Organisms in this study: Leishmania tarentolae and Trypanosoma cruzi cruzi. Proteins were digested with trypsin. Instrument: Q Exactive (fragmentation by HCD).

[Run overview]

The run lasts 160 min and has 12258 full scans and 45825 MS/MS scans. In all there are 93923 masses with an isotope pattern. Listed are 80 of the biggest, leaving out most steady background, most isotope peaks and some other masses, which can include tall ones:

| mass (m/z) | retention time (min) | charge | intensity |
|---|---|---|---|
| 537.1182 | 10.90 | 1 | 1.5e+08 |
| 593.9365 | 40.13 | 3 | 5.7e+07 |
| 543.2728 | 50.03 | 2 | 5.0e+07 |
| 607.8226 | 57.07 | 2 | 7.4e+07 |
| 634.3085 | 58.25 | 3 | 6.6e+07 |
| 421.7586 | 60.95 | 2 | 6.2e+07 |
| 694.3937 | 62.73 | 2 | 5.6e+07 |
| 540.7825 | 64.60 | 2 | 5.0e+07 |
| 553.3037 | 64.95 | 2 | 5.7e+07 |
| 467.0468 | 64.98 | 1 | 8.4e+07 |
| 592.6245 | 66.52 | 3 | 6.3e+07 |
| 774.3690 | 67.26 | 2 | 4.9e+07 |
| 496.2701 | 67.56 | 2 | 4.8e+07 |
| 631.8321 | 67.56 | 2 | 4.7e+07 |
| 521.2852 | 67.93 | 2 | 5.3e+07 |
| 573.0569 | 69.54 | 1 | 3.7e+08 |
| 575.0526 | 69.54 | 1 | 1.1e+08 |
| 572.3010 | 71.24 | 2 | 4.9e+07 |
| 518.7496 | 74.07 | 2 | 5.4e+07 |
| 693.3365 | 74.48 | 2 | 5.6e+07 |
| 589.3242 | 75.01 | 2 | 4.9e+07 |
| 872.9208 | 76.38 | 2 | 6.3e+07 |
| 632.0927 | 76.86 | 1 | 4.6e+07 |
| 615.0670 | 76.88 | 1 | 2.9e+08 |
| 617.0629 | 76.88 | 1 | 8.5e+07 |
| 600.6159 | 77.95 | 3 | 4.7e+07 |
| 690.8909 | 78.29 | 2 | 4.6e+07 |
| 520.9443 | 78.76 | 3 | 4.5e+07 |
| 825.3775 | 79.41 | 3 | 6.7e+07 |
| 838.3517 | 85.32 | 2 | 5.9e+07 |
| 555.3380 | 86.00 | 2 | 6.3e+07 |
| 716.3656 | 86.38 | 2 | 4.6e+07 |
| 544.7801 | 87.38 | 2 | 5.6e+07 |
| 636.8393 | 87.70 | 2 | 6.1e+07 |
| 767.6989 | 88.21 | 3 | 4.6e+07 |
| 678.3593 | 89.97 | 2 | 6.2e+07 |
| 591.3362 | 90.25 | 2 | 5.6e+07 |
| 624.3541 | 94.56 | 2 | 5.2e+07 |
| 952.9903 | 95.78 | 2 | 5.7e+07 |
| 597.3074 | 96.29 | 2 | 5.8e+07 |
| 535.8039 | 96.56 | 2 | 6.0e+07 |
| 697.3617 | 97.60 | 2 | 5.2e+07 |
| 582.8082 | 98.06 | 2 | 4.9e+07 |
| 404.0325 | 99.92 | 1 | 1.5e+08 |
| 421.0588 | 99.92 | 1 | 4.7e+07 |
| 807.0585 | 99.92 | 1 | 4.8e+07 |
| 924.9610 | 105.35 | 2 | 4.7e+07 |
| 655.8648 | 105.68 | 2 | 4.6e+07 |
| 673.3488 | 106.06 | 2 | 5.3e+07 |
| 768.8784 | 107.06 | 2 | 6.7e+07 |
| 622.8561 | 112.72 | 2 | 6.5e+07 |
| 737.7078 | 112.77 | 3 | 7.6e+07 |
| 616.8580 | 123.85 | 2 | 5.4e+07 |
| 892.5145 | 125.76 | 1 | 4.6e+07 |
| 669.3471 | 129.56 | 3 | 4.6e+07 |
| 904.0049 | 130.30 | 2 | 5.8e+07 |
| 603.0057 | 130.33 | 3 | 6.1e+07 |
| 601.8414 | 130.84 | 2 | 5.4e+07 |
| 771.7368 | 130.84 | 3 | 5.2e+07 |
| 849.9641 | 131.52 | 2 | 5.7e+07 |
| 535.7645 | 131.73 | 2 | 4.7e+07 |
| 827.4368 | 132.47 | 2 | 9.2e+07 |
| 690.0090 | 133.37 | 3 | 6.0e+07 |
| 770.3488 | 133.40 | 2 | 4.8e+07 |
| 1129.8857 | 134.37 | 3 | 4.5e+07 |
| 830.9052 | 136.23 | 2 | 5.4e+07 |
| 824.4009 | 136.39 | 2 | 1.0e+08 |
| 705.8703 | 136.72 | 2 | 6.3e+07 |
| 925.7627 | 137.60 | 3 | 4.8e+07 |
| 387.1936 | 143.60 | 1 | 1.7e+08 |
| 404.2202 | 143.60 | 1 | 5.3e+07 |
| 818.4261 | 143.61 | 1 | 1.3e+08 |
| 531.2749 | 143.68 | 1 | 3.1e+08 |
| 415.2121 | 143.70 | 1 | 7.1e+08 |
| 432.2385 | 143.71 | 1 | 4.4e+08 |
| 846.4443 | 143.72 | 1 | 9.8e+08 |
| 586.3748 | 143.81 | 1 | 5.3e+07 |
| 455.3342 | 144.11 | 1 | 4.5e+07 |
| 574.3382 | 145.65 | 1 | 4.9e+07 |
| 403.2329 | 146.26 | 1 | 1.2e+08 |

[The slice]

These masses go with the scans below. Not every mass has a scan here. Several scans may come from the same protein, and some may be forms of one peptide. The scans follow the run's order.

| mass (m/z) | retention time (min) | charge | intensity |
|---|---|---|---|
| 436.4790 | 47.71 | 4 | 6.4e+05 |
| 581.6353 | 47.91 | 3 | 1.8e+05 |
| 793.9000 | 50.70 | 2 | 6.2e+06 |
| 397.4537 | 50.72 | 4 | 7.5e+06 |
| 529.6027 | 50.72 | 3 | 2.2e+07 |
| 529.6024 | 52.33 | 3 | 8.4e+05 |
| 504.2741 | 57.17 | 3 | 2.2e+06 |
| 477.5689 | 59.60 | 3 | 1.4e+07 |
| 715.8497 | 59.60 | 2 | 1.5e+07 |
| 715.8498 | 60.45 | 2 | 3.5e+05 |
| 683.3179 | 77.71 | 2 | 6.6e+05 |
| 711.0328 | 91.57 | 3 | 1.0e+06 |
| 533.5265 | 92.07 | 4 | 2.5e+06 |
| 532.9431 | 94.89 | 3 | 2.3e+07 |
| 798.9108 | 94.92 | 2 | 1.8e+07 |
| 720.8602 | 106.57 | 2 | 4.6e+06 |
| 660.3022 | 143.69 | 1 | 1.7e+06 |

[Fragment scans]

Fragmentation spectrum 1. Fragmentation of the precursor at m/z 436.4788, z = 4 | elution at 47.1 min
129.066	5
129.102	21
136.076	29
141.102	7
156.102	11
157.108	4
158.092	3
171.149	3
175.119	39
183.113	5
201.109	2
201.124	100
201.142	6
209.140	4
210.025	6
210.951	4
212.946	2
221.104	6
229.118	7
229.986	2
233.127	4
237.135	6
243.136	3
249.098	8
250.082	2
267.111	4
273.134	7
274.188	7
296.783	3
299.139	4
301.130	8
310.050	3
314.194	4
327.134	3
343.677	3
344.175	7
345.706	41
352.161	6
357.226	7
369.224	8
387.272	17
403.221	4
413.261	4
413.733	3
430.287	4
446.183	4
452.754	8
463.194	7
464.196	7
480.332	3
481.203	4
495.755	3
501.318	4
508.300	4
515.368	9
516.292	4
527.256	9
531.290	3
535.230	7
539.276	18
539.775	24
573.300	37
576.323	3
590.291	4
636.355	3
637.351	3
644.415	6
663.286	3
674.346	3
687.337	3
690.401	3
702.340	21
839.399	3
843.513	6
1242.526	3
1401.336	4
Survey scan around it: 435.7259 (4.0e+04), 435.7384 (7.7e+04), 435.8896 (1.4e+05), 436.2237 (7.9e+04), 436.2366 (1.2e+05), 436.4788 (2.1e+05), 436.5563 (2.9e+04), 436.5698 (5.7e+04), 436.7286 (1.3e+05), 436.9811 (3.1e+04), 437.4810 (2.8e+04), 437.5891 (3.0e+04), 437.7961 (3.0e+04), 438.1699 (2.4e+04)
Possible identities: {"RTVTDEHVDPYVRR": "very high"}
Protein: Uncharacterized protein (LtaPh_2719700, A0A640KKQ5)
Peak labels: imm(Y) = 136.076, y(1)-H2O = 157.108, y(1)-NH3 = 158.092, y(1) = 175.119, y(2)-NH3 = 314.194, y(5)++ = 345.706, internal HVD = 352.161, b(3) = 357.226, y(6)++ = 403.221, y(3)-NH3 = 413.261, y(3) = 430.287, y(7)++ = 452.754, internal DEHV = 481.203, internal PYVR = 516.292, b(9)++ = 527.256, b(5) = 573.300, y(4)-NH3 = 576.323, a(6) = 674.346, y(5) = 690.401, b(6) = 702.340, b(7) = 839.399
Likely also present: HYYAQEKLVR, charge 3, m/z 436.24; its peaks: y(2) = 274.188, b(2) = 301.130, y(3) = 387.272, b(3) = 464.196, y(4) = 515.368, b(4) = 535.230, b(5) = 663.286

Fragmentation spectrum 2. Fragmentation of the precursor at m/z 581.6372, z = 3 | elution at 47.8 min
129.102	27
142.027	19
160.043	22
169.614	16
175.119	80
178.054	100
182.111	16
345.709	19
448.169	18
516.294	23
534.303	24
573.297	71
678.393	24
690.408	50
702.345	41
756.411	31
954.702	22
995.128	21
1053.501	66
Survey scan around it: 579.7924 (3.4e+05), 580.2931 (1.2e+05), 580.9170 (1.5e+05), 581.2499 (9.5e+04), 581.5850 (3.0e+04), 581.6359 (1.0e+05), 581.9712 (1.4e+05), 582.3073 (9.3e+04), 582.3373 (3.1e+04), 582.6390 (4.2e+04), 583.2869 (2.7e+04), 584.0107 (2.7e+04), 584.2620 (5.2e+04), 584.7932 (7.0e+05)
Same neutral mass as scan 1, at another charge. The peaks in common include that scan's b(5), b(6), y(1), y(5) and y(5)++.
Possible identities: {"RTVTDEHVDPYVRR": "high"}
Protein: Uncharacterized protein (LtaPh_2719700, A0A640KKQ5)
Peak labels: y(1) = 175.119, y(5)++ = 345.709, internal PYVR = 516.294, b(5) = 573.297, y(5) = 690.408, b(6) = 702.345, b(9) = 1053.501

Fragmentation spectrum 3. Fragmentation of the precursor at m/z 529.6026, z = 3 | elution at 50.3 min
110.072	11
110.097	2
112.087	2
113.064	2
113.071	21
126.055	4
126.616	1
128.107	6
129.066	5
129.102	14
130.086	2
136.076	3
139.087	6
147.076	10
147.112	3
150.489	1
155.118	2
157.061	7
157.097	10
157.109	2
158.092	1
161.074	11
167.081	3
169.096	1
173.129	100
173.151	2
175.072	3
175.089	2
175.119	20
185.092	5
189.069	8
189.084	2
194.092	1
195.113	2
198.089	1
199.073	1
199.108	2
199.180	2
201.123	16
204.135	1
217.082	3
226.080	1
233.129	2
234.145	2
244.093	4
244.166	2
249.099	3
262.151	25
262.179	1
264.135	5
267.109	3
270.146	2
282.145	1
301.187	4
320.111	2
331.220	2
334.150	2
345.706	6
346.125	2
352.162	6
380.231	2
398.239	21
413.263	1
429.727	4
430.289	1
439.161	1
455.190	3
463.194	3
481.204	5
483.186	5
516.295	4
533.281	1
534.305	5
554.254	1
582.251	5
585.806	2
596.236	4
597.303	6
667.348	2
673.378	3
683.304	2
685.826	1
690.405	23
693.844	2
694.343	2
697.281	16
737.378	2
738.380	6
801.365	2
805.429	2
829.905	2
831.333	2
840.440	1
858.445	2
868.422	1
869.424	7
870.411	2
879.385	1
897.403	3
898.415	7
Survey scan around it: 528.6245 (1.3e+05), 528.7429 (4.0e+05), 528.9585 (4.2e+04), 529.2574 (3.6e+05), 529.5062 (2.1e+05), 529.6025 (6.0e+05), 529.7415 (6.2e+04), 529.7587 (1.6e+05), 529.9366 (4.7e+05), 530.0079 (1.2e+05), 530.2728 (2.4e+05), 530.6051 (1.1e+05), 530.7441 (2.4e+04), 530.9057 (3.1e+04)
Compared with scan 1, this peptide measures about 156.10 Da lighter. The peaks in common include scan 1's y(1), y(3), y(5) and y(5)++. Shifted by that mass: scan 1's b(3) to 201.123 (b(2) here), b(7) to 683.304 (b(6) here).
Possible identities: {"TVTDEHVDPYVRR": "very high"}
Protein: Uncharacterized protein (LtaPh_2719700, A0A640KKQ5)
Peak labels: imm(H) = 110.072, imm(R-NH3) = 112.087, imm(Y) = 136.076, y(1)-H2O = 157.109, y(1)-NH3 = 158.092, a(2) = 173.129, y(1) = 175.119, b(2) = 201.123, y(2) = 331.220, y(5)++ = 345.706, internal TDE = 346.125, internal HVD = 352.162, y(3)-NH3 = 413.263, y(3) = 430.289, internal DEHV = 481.204, internal TDEH = 483.186, internal PYVR = 516.295, y(9)++ = 585.806, y(5)-NH3 = 673.378, b(6) = 683.304, y(5) = 690.405, y(11)++ = 693.844, y(11)++ isotope = 694.343, y(6) = 805.429, b(8)-H2O = 879.385, b(8) = 897.403

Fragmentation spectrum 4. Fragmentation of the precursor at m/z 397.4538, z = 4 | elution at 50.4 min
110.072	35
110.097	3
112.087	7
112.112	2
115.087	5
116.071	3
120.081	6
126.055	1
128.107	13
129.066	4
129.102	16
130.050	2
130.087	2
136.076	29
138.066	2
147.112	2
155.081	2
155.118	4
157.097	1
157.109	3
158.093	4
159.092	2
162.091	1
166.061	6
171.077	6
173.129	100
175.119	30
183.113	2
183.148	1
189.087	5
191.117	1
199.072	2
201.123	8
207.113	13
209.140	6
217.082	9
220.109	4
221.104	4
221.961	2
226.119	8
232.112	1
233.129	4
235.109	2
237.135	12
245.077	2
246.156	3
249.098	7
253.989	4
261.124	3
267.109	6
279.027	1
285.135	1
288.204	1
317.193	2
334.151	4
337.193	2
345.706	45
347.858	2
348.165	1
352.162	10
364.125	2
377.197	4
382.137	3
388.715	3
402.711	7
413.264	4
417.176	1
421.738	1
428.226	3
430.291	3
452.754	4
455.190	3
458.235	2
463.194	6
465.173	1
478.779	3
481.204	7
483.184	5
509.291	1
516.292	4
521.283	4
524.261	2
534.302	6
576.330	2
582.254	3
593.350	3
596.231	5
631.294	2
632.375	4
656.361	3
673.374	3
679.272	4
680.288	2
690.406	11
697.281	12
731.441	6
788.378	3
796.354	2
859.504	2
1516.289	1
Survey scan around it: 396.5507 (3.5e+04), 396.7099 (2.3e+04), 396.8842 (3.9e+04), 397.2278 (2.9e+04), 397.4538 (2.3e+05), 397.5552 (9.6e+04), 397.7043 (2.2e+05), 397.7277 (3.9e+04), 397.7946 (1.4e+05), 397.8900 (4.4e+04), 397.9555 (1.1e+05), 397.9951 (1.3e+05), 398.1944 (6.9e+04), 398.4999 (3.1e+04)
Same neutral mass as scan 3, at another charge and at about the same time. Shared peaks include that scan's b(2), y(1), y(3), y(5) and y(5)++.
Possible identities: {"TVTDEHVDPYVRR": "very high"}
Protein: Uncharacterized protein (LtaPh_2719700, A0A640KKQ5)
Peak labels: imm(H) = 110.072, imm(R-NH3) = 112.087, imm(Y) = 136.076, y(1)-H2O = 157.109, y(1)-NH3 = 158.093, a(2) = 173.129, y(1) = 175.119, b(2)-H2O = 183.113, internal TD-CO = 189.087, internal TD-H2O = 199.072, b(2) = 201.123, internal HV-CO = 209.140, internal TD = 217.082, internal PY-CO = 233.129, internal HV = 237.135, internal DE = 245.077, internal EH-H2O = 249.098, internal PY = 261.124, internal EH = 267.109, y(5)-NH3++ = 337.193, y(5)++ = 345.706, y(8)+++ = 347.858, internal HVD = 352.162, internal DEH-H2O = 364.125, internal DEH = 382.137, y(3)-NH3 = 413.264, y(3) = 430.291, y(7)++ = 452.754, internal DEHV = 481.204, internal TDEH = 483.184, internal PYVR = 516.292, y(8)++ = 521.283, y(4)-NH3 = 576.330, y(4) = 593.350, y(5)-NH3 = 673.374, y(5) = 690.406

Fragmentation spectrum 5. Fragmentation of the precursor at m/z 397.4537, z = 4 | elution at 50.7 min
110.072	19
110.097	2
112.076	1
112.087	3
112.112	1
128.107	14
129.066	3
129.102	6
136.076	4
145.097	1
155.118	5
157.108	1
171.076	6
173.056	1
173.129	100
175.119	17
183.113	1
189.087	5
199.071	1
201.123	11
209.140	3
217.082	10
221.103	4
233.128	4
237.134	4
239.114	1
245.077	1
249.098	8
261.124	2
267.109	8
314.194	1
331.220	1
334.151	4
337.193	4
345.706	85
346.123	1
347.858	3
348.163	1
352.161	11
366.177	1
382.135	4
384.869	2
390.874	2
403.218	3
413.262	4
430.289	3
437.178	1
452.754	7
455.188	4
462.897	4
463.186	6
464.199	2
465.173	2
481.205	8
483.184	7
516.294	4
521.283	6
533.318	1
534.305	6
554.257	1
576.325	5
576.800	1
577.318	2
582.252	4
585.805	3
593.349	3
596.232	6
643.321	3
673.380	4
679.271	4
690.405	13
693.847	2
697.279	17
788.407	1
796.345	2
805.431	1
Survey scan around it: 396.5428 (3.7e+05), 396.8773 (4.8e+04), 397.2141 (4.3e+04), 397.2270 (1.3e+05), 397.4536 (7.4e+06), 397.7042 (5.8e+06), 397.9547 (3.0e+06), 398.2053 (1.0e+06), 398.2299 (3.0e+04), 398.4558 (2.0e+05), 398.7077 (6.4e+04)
The same neutral mass as scan 3, in a different charge state and at about the same time. Recurring here: that scan's y(1), y(2), y(3), y(5), y(5)++, y(6), y(9)++ and y(11)++.
Possible identities: {"TVTDEHVDPYVRR": "very high"}
Protein: Uncharacterized protein (LtaPh_2719700, A0A640KKQ5)
Peak labels: imm(H) = 110.072, imm(R-NH3) = 112.087, imm(Y) = 136.076, y(1)-H2O = 157.108, a(2) = 173.129, y(1) = 175.119, b(2)-H2O = 183.113, internal TD-CO = 189.087, internal TD-H2O = 199.071, b(2) = 201.123, internal HV-CO = 209.140, internal TD = 217.082, internal PY-CO = 233.128, internal HV = 237.134, internal EH-CO = 239.114, internal DE = 245.077, internal EH-H2O = 249.098, internal PY = 261.124, internal EH = 267.109, y(2)-NH3 = 314.194, y(2) = 331.220, y(5)-NH3++ = 337.193, y(5)++ = 345.706, internal TDE = 346.123, y(8)+++ = 347.858, internal HVD = 352.161, internal EHV = 366.177, internal DEH = 382.135, y(9)+++ = 390.874, y(6)++ = 403.218, y(3)-NH3 = 413.262, y(3) = 430.289, y(7)++ = 452.754, y(11)+++ = 462.897, internal DEHV = 481.205, internal TDEH = 483.184, internal PYVR = 516.294, y(8)++ = 521.283, y(4)-NH3 = 576.325, y(9)-H2O++ = 576.800, y(9)++ = 585.805, y(4) = 593.349, y(10)++ = 643.321, y(5)-NH3 = 673.380, y(5) = 690.405, y(11)++ = 693.847, y(6)-NH3 = 788.407, y(6) = 805.431

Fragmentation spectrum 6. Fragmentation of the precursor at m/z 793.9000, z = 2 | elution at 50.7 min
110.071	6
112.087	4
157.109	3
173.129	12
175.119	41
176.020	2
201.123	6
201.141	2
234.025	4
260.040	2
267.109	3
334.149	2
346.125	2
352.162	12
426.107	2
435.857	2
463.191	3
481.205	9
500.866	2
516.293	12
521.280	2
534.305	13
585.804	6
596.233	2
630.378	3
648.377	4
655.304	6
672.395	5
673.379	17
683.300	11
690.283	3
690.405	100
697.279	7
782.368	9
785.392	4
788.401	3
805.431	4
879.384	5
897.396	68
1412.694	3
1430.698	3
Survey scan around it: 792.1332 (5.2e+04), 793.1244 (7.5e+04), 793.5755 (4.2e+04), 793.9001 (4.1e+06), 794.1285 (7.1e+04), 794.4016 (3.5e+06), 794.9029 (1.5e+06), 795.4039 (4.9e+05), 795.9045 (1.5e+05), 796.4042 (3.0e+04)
Same neutral mass as scan 5, at another charge and at about the same time. Recurring here: that scan's b(2), y(1), y(5), y(6), y(8)++ and y(9)++.
Possible identities: {"TVTDEHVDPYVRR": "very high"}
Protein: Uncharacterized protein (LtaPh_2719700, A0A640KKQ5)
Peak labels: imm(H) = 110.071, imm(R-NH3) = 112.087, y(1)-H2O = 157.109, a(2) = 173.129, y(1) = 175.119, b(2) = 201.123, internal EH = 267.109, internal TDE = 346.125, internal HVD = 352.162, internal DEHV = 481.205, internal PYVR = 516.293, y(8)++ = 521.280, y(9)++ = 585.804, a(6) = 655.304, y(5)-NH3 = 673.379, b(6) = 683.300, y(5) = 690.405, b(7) = 782.368, precursor-NH3++ = 785.392, y(6)-NH3 = 788.401, y(6) = 805.431, b(8)-H2O = 879.384, b(8) = 897.396, b(12) = 1412.694

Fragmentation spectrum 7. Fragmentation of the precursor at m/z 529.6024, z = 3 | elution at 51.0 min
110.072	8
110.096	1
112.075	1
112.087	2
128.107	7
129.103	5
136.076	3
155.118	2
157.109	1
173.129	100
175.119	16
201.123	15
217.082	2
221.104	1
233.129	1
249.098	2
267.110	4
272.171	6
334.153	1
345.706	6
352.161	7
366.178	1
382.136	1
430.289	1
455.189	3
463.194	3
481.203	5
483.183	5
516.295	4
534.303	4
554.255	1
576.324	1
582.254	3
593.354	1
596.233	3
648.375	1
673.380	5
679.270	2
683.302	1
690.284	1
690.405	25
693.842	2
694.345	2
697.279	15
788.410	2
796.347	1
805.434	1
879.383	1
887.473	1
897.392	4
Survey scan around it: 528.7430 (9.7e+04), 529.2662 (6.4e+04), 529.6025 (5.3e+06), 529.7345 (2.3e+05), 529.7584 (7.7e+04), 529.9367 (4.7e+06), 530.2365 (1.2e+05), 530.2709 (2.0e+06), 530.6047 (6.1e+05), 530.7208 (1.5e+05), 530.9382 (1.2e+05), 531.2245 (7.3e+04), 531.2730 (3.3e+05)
The same neutral mass as scan 6, in a different charge state and at about the same time. The peaks in common include that scan's b(2), b(6), b(8), y(1), y(5) and y(6).
Possible identities: {"TVTDEHVDPYVRR": "very high"}
Protein: Uncharacterized protein (LtaPh_2719700, A0A640KKQ5)
Peak labels: imm(H) = 110.072, imm(R-NH3) = 112.087, imm(Y) = 136.076, y(1)-H2O = 157.109, a(2) = 173.129, y(1) = 175.119, b(2) = 201.123, internal TD = 217.082, internal EH-H2O = 249.098, internal EH = 267.110, y(5)++ = 345.706, internal HVD = 352.161, internal EHV = 366.178, internal DEH = 382.136, y(3) = 430.289, internal DEHV = 481.203, internal TDEH = 483.183, internal PYVR = 516.295, y(4)-NH3 = 576.324, y(4) = 593.354, y(5)-NH3 = 673.380, b(6) = 683.302, y(5) = 690.405, y(11)++ = 693.842, y(11)++ isotope = 694.345, y(6)-NH3 = 788.410, y(6) = 805.434, b(8)-H2O = 879.383, y(7)-NH3 = 887.473, b(8) = 897.392

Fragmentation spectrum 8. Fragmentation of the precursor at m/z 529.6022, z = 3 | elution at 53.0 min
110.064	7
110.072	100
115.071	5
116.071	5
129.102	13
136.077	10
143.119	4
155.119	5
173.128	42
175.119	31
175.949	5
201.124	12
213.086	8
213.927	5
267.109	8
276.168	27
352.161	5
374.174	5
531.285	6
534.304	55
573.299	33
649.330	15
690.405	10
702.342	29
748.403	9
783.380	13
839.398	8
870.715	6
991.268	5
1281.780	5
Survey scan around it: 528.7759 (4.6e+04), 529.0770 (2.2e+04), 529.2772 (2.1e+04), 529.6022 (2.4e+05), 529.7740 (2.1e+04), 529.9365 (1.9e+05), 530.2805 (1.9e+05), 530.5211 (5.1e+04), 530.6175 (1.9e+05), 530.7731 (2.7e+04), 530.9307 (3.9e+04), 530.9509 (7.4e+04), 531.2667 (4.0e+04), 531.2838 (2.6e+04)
Relative to scan 1, the neutral mass is about 156.10 Da lighter. The peaks in common include scan 1's b(5), b(6), b(7) and y(1). Shifted by that mass: that scan's y(5) to 534.304 (y(4) here).
Possible identities: {"RTVTDEHVDPYVR": "very high"}
Protein: Uncharacterized protein (LtaPh_2719700, A0A640KKQ5)
Peak labels: imm(H) = 110.072, imm(Y) = 136.077, internal TV-CO = 173.128, y(1) = 175.119, internal TV = 201.124, internal DP = 213.086, internal EH = 267.109, internal HVD = 352.161, y(4) = 534.304, b(5) = 573.299, y(5) = 649.330, b(6) = 702.342, y(6) = 748.403, b(7) = 839.398

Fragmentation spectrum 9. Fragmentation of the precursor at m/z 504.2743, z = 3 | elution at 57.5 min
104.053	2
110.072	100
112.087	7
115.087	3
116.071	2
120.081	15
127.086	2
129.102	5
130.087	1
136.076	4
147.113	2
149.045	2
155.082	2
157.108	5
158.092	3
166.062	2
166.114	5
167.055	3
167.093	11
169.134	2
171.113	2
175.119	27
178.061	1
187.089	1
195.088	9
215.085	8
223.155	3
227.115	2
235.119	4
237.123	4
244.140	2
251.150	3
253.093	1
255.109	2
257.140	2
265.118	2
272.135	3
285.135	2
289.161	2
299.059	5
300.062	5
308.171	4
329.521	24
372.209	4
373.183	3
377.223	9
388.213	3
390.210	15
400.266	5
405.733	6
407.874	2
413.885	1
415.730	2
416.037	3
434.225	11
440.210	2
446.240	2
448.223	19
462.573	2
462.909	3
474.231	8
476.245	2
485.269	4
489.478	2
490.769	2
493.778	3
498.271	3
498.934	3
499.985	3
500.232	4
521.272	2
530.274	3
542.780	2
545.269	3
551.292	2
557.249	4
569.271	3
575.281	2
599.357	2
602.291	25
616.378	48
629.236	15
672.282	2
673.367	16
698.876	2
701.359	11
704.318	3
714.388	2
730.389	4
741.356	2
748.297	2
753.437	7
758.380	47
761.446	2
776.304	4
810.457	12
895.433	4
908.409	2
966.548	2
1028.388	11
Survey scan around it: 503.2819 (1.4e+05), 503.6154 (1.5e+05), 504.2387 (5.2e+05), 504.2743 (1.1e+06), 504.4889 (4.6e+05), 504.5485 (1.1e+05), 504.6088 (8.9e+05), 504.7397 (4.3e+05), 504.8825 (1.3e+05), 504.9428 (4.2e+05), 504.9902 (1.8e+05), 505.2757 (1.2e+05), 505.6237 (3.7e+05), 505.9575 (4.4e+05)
Possible identities: {"RSTEAGVGHLLTNR": "very high"}
Protein: Uncharacterized protein (LtaPh_2719700, A0A640KKQ5)
Peak labels: imm(H) = 110.072, imm(R-NH3) = 112.087, y(1)-H2O = 157.108, y(1)-NH3 = 158.092, internal GH-CO = 167.093, y(1) = 175.119, internal GH = 195.088, internal HL-CO = 223.155, b(2)-NH3 = 227.115, b(2) = 244.140, internal HL = 251.150, y(2)-NH3 = 272.135, y(2) = 289.161, internal GHL = 308.171, y(3)-NH3 = 373.183, y(6)++ = 377.223, y(3) = 390.210, y(7)++ = 405.733, a(4) = 446.240, b(9)++ = 448.223, b(4) = 474.231, precursor-H2O+++ = 498.271, b(5) = 545.269, y(5)-NH3 = 599.357, b(6) = 602.291, y(5) = 616.378, a(7) = 673.367, b(7) = 701.359, a(8) = 730.389, b(8)-NH3 = 741.356, y(6) = 753.437, b(8) = 758.380, y(7) = 810.457, b(9) = 895.433, y(9) = 966.548

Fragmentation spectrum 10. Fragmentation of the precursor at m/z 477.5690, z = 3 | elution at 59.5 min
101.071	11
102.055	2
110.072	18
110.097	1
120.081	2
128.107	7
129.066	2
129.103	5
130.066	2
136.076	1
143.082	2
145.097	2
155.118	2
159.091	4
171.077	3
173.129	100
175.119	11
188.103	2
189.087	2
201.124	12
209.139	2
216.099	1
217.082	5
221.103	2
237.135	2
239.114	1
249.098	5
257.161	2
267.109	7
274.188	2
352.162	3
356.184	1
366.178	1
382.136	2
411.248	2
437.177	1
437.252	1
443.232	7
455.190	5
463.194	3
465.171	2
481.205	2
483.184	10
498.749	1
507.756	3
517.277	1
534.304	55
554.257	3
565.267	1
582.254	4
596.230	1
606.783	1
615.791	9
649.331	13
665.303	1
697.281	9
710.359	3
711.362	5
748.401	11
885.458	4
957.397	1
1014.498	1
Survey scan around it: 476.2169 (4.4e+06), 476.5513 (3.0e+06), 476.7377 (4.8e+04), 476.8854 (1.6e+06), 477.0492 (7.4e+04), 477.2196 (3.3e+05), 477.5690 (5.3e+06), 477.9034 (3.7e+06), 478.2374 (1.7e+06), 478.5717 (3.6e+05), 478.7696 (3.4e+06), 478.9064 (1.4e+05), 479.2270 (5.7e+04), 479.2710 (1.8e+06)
Compared with scan 8, this peptide measures about 156.10 Da lighter. Recurring here: scan 8's y(1), y(4), y(5) and y(6).
Possible identities: {"TVTDEHVDPYVR": "very high"}
Protein: Uncharacterized protein (LtaPh_2719700, A0A640KKQ5)
Peak labels: imm(E) = 102.055, imm(H) = 110.072, imm(Y) = 136.076, a(2) = 173.129, y(1) = 175.119, internal TD-CO = 189.087, b(2) = 201.124, internal HV-CO = 209.139, internal TD = 217.082, internal HV = 237.135, internal EH-CO = 239.114, internal EH-H2O = 249.098, y(2)-NH3 = 257.161, internal EH = 267.109, y(2) = 274.188, internal HVD = 352.162, internal EHV = 366.178, internal DEH = 382.136, y(3) = 437.252, y(7)++ = 443.232, internal DEHV = 481.205, internal TDEH = 483.184, y(8)-H2O++ = 498.749, y(8)++ = 507.756, y(4)-NH3 = 517.277, y(4) = 534.304, y(9)++ = 565.267, y(10)-H2O++ = 606.783, y(10)++ = 615.791, y(5) = 649.331, y(6) = 748.401, y(7) = 885.458, y(8) = 1014.498

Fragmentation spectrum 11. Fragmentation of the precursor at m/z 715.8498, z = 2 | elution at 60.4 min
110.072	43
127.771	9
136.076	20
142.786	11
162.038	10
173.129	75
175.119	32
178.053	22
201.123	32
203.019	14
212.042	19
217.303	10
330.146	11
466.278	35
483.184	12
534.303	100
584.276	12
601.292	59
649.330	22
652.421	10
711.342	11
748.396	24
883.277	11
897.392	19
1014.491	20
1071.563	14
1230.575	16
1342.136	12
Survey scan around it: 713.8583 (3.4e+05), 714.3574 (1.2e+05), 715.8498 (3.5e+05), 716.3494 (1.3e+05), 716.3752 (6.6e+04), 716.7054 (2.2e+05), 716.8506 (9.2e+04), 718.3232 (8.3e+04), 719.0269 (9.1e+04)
Same neutral mass as scan 10, in a different charge state. Recurring here: that scan's b(2), y(1), y(4), y(5), y(6) and y(8).
Possible identities: {"TVTDEHVDPYVR": "very high"}
Protein: Uncharacterized protein (LtaPh_2719700, A0A640KKQ5)
Peak labels: imm(H) = 110.072, imm(Y) = 136.076, a(2) = 173.129, y(1) = 175.119, b(2) = 201.123, internal TDEH = 483.184, y(4) = 534.303, y(5) = 649.330, y(6) = 748.396, b(8) = 897.392, y(8) = 1014.491, y(10) = 1230.575

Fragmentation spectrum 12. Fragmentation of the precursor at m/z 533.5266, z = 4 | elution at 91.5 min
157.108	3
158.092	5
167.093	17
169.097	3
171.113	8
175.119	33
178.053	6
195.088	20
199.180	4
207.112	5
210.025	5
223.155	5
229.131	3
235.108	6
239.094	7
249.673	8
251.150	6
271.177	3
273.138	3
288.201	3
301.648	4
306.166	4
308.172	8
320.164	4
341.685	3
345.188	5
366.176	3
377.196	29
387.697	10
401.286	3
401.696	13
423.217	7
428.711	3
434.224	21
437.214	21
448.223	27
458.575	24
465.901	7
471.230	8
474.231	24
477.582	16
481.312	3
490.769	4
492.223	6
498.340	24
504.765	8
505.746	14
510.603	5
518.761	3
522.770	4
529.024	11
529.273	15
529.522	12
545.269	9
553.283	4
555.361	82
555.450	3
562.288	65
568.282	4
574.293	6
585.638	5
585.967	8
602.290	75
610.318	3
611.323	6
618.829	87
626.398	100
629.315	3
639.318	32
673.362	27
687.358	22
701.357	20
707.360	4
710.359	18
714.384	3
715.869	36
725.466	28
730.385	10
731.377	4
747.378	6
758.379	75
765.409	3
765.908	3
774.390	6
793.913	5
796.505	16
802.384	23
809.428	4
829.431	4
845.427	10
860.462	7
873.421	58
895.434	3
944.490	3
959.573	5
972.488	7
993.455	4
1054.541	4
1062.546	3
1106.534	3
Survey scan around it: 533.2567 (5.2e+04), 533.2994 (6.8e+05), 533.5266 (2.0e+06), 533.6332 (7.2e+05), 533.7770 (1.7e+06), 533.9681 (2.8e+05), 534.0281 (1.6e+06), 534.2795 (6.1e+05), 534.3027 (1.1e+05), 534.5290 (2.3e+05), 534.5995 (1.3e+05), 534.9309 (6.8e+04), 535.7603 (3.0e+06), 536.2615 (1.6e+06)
Against scan 9, this peptide measures about 620.28 Da heavier. Recurring here: that scan's b(4), b(5), b(6), b(7), b(8), b(9), b(9)++ and y(1). Shifted by that mass, divided by the ion's charge: that scan's y(6)++ to 687.358 (y(11)++ here), y(7)++ to 715.869 (y(12)++ here).
Possible identities: {"RSTEAGVGHLLTNRFDMAR": "very high"}
Protein: Uncharacterized protein (LtaPh_2719700, A0A640KKQ5)
Peak labels: y(1)-H2O = 157.108, y(1)-NH3 = 158.092, internal GH-CO = 167.093, y(1) = 175.119, internal GH = 195.088, internal HL-CO = 223.155, y(2)-NH3 = 229.131, internal HL = 251.150, b(5)++ = 273.138, b(6)++ = 301.648, internal GHL = 308.172, b(3) = 345.188, y(3) = 377.196, b(9)++ = 448.223, y(11)+++ = 458.575, b(4) = 474.231, y(12)+++ = 477.582, y(4) = 492.223, b(10)++ = 504.765, y(8)++ = 505.746, y(13)+++ = 510.603, precursor-H2O++++ = 529.024, precursor-NH3++++ = 529.273, precursor-NH3++++ isotope = 529.522, b(5) = 545.269, y(9)++ = 562.288, a(6) = 574.293, b(16)+++ = 585.638, b(16)+++ isotope = 585.967, b(6) = 602.290, y(10)-NH3++ = 610.318, y(10)++ = 618.829, b(17)+++ = 629.315, a(7) = 673.362, y(11)++ = 687.358, b(7) = 701.357, y(12)-NH3++ = 707.360, y(12)++ = 715.869, a(8) = 730.385, b(8) = 758.379, y(13)++ = 765.409, y(13)++ isotope = 765.908, y(14)++ = 793.913, y(15)++ = 829.431, b(9) = 895.434, y(8)-NH3 = 993.455, y(9)-NH3 = 1106.534
Likely also present: AQRDPAYAVAGPLLR, charge 3, m/z 533.30; its peaks: y(2) = 288.201, y(3) = 401.286, b(4) = 471.230, y(4) = 498.340, y(5) = 555.361, b(5) = 568.282, y(6) = 626.398, b(6) = 639.318, y(7) = 725.466, y(8) = 796.505, b(7) = 802.384, b(8) = 873.421, y(9) = 959.573, b(9) = 972.488

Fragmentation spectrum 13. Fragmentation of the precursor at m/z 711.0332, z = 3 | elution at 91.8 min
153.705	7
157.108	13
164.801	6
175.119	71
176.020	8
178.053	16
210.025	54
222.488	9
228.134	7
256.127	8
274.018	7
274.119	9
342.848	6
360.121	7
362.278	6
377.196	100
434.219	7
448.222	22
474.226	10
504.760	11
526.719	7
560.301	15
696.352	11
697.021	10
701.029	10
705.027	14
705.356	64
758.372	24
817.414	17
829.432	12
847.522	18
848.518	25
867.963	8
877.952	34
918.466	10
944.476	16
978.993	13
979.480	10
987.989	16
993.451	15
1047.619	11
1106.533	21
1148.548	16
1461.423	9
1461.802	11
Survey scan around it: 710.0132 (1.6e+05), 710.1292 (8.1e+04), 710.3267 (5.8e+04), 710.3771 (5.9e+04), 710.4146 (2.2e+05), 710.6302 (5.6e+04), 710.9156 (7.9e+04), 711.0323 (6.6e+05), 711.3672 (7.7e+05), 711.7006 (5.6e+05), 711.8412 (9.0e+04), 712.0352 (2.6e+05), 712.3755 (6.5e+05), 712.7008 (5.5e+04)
The same neutral mass as scan 12, at another charge and at about the same time. Shared peaks include that scan's b(4), b(8), b(9)++, b(10)++, y(1), y(3) and y(15)++.
Possible identities: {"RSTEAGVGHLLTNRFDMAR": "high"}
Protein: Uncharacterized protein (LtaPh_2719700, A0A640KKQ5)
Peak labels: y(1)-H2O = 157.108, y(1) = 175.119, internal AGV = 228.134, y(3) = 377.196, b(9)++ = 448.222, b(4) = 474.226, b(10)++ = 504.760, precursor-H2O+++ = 705.027, precursor-NH3+++ = 705.356, b(8) = 758.372, y(15)++ = 829.432, b(16)++ = 877.952, y(17)++ = 944.476, b(18)++ = 978.993, y(18)-NH3++ = 979.480, y(18)++ = 987.989, y(8)-NH3 = 993.451, y(9)-NH3 = 1106.533

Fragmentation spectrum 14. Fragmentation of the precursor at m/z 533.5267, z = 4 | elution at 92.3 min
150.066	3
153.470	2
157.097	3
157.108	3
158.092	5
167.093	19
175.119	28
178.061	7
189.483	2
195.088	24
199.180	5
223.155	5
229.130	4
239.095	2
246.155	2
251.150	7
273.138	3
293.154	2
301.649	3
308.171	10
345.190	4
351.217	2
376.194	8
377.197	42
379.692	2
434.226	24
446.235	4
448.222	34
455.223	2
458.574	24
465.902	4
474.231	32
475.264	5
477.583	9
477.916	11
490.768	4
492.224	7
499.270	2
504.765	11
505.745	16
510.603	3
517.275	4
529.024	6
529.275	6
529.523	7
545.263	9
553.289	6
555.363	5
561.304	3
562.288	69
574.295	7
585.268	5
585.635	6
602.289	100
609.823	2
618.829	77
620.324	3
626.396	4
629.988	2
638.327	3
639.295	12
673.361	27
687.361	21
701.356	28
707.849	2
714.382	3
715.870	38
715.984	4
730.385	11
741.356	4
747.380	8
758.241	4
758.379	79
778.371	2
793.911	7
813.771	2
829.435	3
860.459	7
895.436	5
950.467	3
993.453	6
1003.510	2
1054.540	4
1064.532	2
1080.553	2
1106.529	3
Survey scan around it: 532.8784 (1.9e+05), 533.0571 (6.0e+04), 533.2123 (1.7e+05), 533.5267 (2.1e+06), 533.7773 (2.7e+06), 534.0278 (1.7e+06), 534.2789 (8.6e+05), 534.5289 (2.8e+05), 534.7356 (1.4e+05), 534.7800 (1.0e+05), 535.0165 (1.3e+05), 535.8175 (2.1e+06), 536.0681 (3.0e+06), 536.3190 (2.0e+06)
The same neutral mass as scan 13, at another charge and at about the same time. Recurring here: that scan's b(4), b(8), b(9)++, b(10)++, y(1), y(3) and y(15)++.
Possible identities: {"RSTEAGVGHLLTNRFDMAR": "very high"}
Protein: Uncharacterized protein (LtaPh_2719700, A0A640KKQ5)
Peak labels: internal GV = 157.097, y(1)-H2O = 157.108, y(1)-NH3 = 158.092, internal GH-CO = 167.093, y(1) = 175.119, internal GH = 195.088, internal HL-CO = 223.155, y(2)-NH3 = 229.130, y(2) = 246.155, internal HL = 251.150, b(5)++ = 273.138, b(6)++ = 301.649, internal GHL = 308.171, b(3) = 345.190, y(3) = 377.197, b(8)++ = 379.692, b(13)+++ = 446.235, b(9)++ = 448.222, y(7)++ = 455.223, y(11)+++ = 458.574, b(4) = 474.231, y(12)+++ = 477.583, y(12)+++ isotope = 477.916, y(4) = 492.224, b(10)++ = 504.765, y(8)++ = 505.745, y(13)+++ = 510.603, a(5) = 517.275, precursor-H2O++++ = 529.024, precursor-NH3++++ = 529.275, precursor-NH3++++ isotope = 529.523, b(5) = 545.263, y(15)+++ = 553.289, b(11)++ = 561.304, y(9)++ = 562.288, a(6) = 574.295, b(6)-NH3 = 585.268, b(16)+++ = 585.635, b(6) = 602.289, y(10)-H2O++ = 609.823, y(10)++ = 618.829, y(17)+++ = 629.988, y(5) = 639.295, a(7) = 673.361, y(11)++ = 687.361, b(7) = 701.356, y(12)++ = 715.870, a(8) = 730.385, b(8)-NH3 = 741.356, b(8) = 758.379, y(6)-NH3 = 778.371, y(14)++ = 793.911, y(15)++ = 829.435, b(9) = 895.436, y(8)-NH3 = 993.453, y(9)-NH3 = 1106.529

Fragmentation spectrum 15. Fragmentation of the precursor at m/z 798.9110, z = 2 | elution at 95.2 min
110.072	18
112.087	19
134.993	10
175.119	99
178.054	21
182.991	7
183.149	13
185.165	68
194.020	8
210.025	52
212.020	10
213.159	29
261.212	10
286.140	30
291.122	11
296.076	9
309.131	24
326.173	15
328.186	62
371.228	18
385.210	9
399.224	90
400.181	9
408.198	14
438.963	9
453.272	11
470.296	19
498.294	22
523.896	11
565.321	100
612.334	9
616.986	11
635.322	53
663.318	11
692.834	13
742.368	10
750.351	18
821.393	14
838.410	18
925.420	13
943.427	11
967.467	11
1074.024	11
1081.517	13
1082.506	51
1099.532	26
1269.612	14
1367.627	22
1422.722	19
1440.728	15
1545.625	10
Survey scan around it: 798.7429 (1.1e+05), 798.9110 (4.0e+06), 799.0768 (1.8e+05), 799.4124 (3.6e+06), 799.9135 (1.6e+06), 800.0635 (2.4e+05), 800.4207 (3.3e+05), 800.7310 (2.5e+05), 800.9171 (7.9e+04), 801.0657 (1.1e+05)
Possible identities: {"LVDAVNFASDAYRR": "very high"}
Protein: Uncharacterized protein (LtaPh_2719700, A0A640KKQ5)
Peak labels: imm(R-NH3) = 112.087, y(1) = 175.119, a(2) = 185.165, b(2) = 213.159, internal VDA = 286.140, b(3) = 328.186, a(4) = 371.228, internal VDAV = 385.210, b(4) = 399.224, internal DAVN = 400.181, a(5) = 470.296, b(5) = 498.294, y(4) = 565.321, b(6) = 612.334, y(11)++ = 635.322, y(5)-NH3 = 663.318, y(12)++ = 692.834, y(13)++ = 742.368, y(6)-NH3 = 750.351, y(7)-NH3 = 821.393, y(7) = 838.410, y(8)-H2O = 967.467, y(9)-H2O = 1081.517, y(9)-NH3 = 1082.506, y(9) = 1099.532, y(12)-NH3 = 1367.627

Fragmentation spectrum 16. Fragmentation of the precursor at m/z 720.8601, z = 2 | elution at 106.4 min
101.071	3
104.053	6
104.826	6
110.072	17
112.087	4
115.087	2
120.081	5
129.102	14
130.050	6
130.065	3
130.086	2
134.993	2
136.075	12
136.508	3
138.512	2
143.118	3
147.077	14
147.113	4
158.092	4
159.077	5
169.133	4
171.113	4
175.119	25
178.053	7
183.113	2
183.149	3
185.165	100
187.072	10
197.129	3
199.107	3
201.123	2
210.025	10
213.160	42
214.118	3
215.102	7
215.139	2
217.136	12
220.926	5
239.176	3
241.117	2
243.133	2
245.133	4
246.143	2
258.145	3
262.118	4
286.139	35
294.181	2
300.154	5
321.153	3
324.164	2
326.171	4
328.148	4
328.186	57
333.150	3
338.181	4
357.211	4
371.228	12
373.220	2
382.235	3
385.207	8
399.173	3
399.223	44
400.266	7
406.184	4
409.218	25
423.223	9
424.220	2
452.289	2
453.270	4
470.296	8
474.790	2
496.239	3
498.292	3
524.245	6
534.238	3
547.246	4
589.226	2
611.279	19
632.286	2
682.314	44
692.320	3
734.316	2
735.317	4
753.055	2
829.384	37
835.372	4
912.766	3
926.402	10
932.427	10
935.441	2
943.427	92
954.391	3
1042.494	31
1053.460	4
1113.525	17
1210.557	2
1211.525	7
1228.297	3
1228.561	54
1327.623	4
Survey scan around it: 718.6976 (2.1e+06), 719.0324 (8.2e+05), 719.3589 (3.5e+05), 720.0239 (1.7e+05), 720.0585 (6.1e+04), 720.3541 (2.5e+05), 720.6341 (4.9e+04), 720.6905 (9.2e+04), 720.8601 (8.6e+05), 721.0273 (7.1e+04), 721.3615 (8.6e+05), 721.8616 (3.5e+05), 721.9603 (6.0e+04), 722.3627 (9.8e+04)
Compared with scan 15, this peptide measures about 156.10 Da lighter. Recurring here: scan 15's b(2), b(3), b(4), b(5) and y(1). Moved by the same mass: scan 15's y(4) to 409.218 (y(3) here), y(7) to 682.314 (y(6) here), y(9) to 943.427 (y(8) here).
Possible identities: {"LVDAVNFASDAYR": "very high"}
Protein: Uncharacterized protein (LtaPh_2719700, A0A640KKQ5)
Peak labels: imm(R-NH3) = 112.087, imm(F) = 120.081, imm(Y) = 136.075, internal AV-CO = 143.118, y(1)-NH3 = 158.092, internal AS = 159.077, internal AV = 171.113, y(1) = 175.119, a(2) = 185.165, internal DA = 187.072, b(2) = 213.160, internal VN = 214.118, internal VD = 215.102, internal NF = 262.118, internal VDA = 286.139, y(2)-NH3 = 321.153, b(3) = 328.186, y(6)-NH3++ = 333.150, y(2) = 338.181, a(4) = 371.228, internal VDAV = 385.207, b(4) = 399.223, y(3) = 409.218, a(5) = 470.296, b(5) = 498.292, y(4) = 524.245, y(5) = 611.279, y(6) = 682.314, y(7) = 829.384, y(8)-NH3 = 926.402, y(8) = 943.427, y(9) = 1042.494, y(10) = 1113.525, y(11)-H2O = 1210.557, y(11)-NH3 = 1211.525, y(11) = 1228.561, y(12) = 1327.623
Likely also present: IEASQYLPPVEPTAEQAC[Carbamidomethyl]R, charge 3, m/z 720.35; its peaks: b(2) = 243.133, y(3) = 406.184, b(6) = 692.320, y(7) = 835.372, y(8) = 932.427

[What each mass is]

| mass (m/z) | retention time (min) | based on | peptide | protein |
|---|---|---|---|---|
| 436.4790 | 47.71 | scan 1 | RTVTDEHVDPYVRR | Uncharacterized protein (A0A640KKQ5) |
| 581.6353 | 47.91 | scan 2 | RTVTDEHVDPYVRR | Uncharacterized protein (A0A640KKQ5) |
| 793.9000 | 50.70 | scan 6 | TVTDEHVDPYVRR | Uncharacterized protein (A0A640KKQ5) |
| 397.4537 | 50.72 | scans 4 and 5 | TVTDEHVDPYVRR | Uncharacterized protein (A0A640KKQ5) |
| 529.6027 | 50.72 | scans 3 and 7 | TVTDEHVDPYVRR | Uncharacterized protein (A0A640KKQ5) |
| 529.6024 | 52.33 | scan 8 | RTVTDEHVDPYVR | Uncharacterized protein (A0A640KKQ5) |
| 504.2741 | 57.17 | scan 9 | RSTEAGVGHLLTNR | Uncharacterized protein (A0A640KKQ5) |
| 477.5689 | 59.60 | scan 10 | TVTDEHVDPYVR | Uncharacterized protein (A0A640KKQ5) |
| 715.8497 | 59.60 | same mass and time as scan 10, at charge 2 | TVTDEHVDPYVR | Uncharacterized protein (A0A640KKQ5) |
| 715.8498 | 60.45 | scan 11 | TVTDEHVDPYVR | Uncharacterized protein (A0A640KKQ5) |
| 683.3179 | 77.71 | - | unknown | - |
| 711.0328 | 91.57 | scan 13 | RSTEAGVGHLLTNRFDMAR | Uncharacterized protein (A0A640KKQ5) |
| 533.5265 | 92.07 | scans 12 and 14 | RSTEAGVGHLLTNRFDMAR | Uncharacterized protein (A0A640KKQ5) |
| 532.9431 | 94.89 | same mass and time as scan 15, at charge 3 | LVDAVNFASDAYRR | Uncharacterized protein (A0A640KKQ5) |
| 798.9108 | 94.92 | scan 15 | LVDAVNFASDAYRR | Uncharacterized protein (A0A640KKQ5) |
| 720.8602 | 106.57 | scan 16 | LVDAVNFASDAYR | Uncharacterized protein (A0A640KKQ5) |
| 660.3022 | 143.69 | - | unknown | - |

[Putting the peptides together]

- Scans 1, 2, 3, 4, 5, 6, 7, 8, 9, 10, 11, 12, 13, 14, 15 and 16: 8 peptides of Uncharacterized protein (LtaPh_2719700, A0A640KKQ5). These scans cover residues 453-497 of its 1249 residues.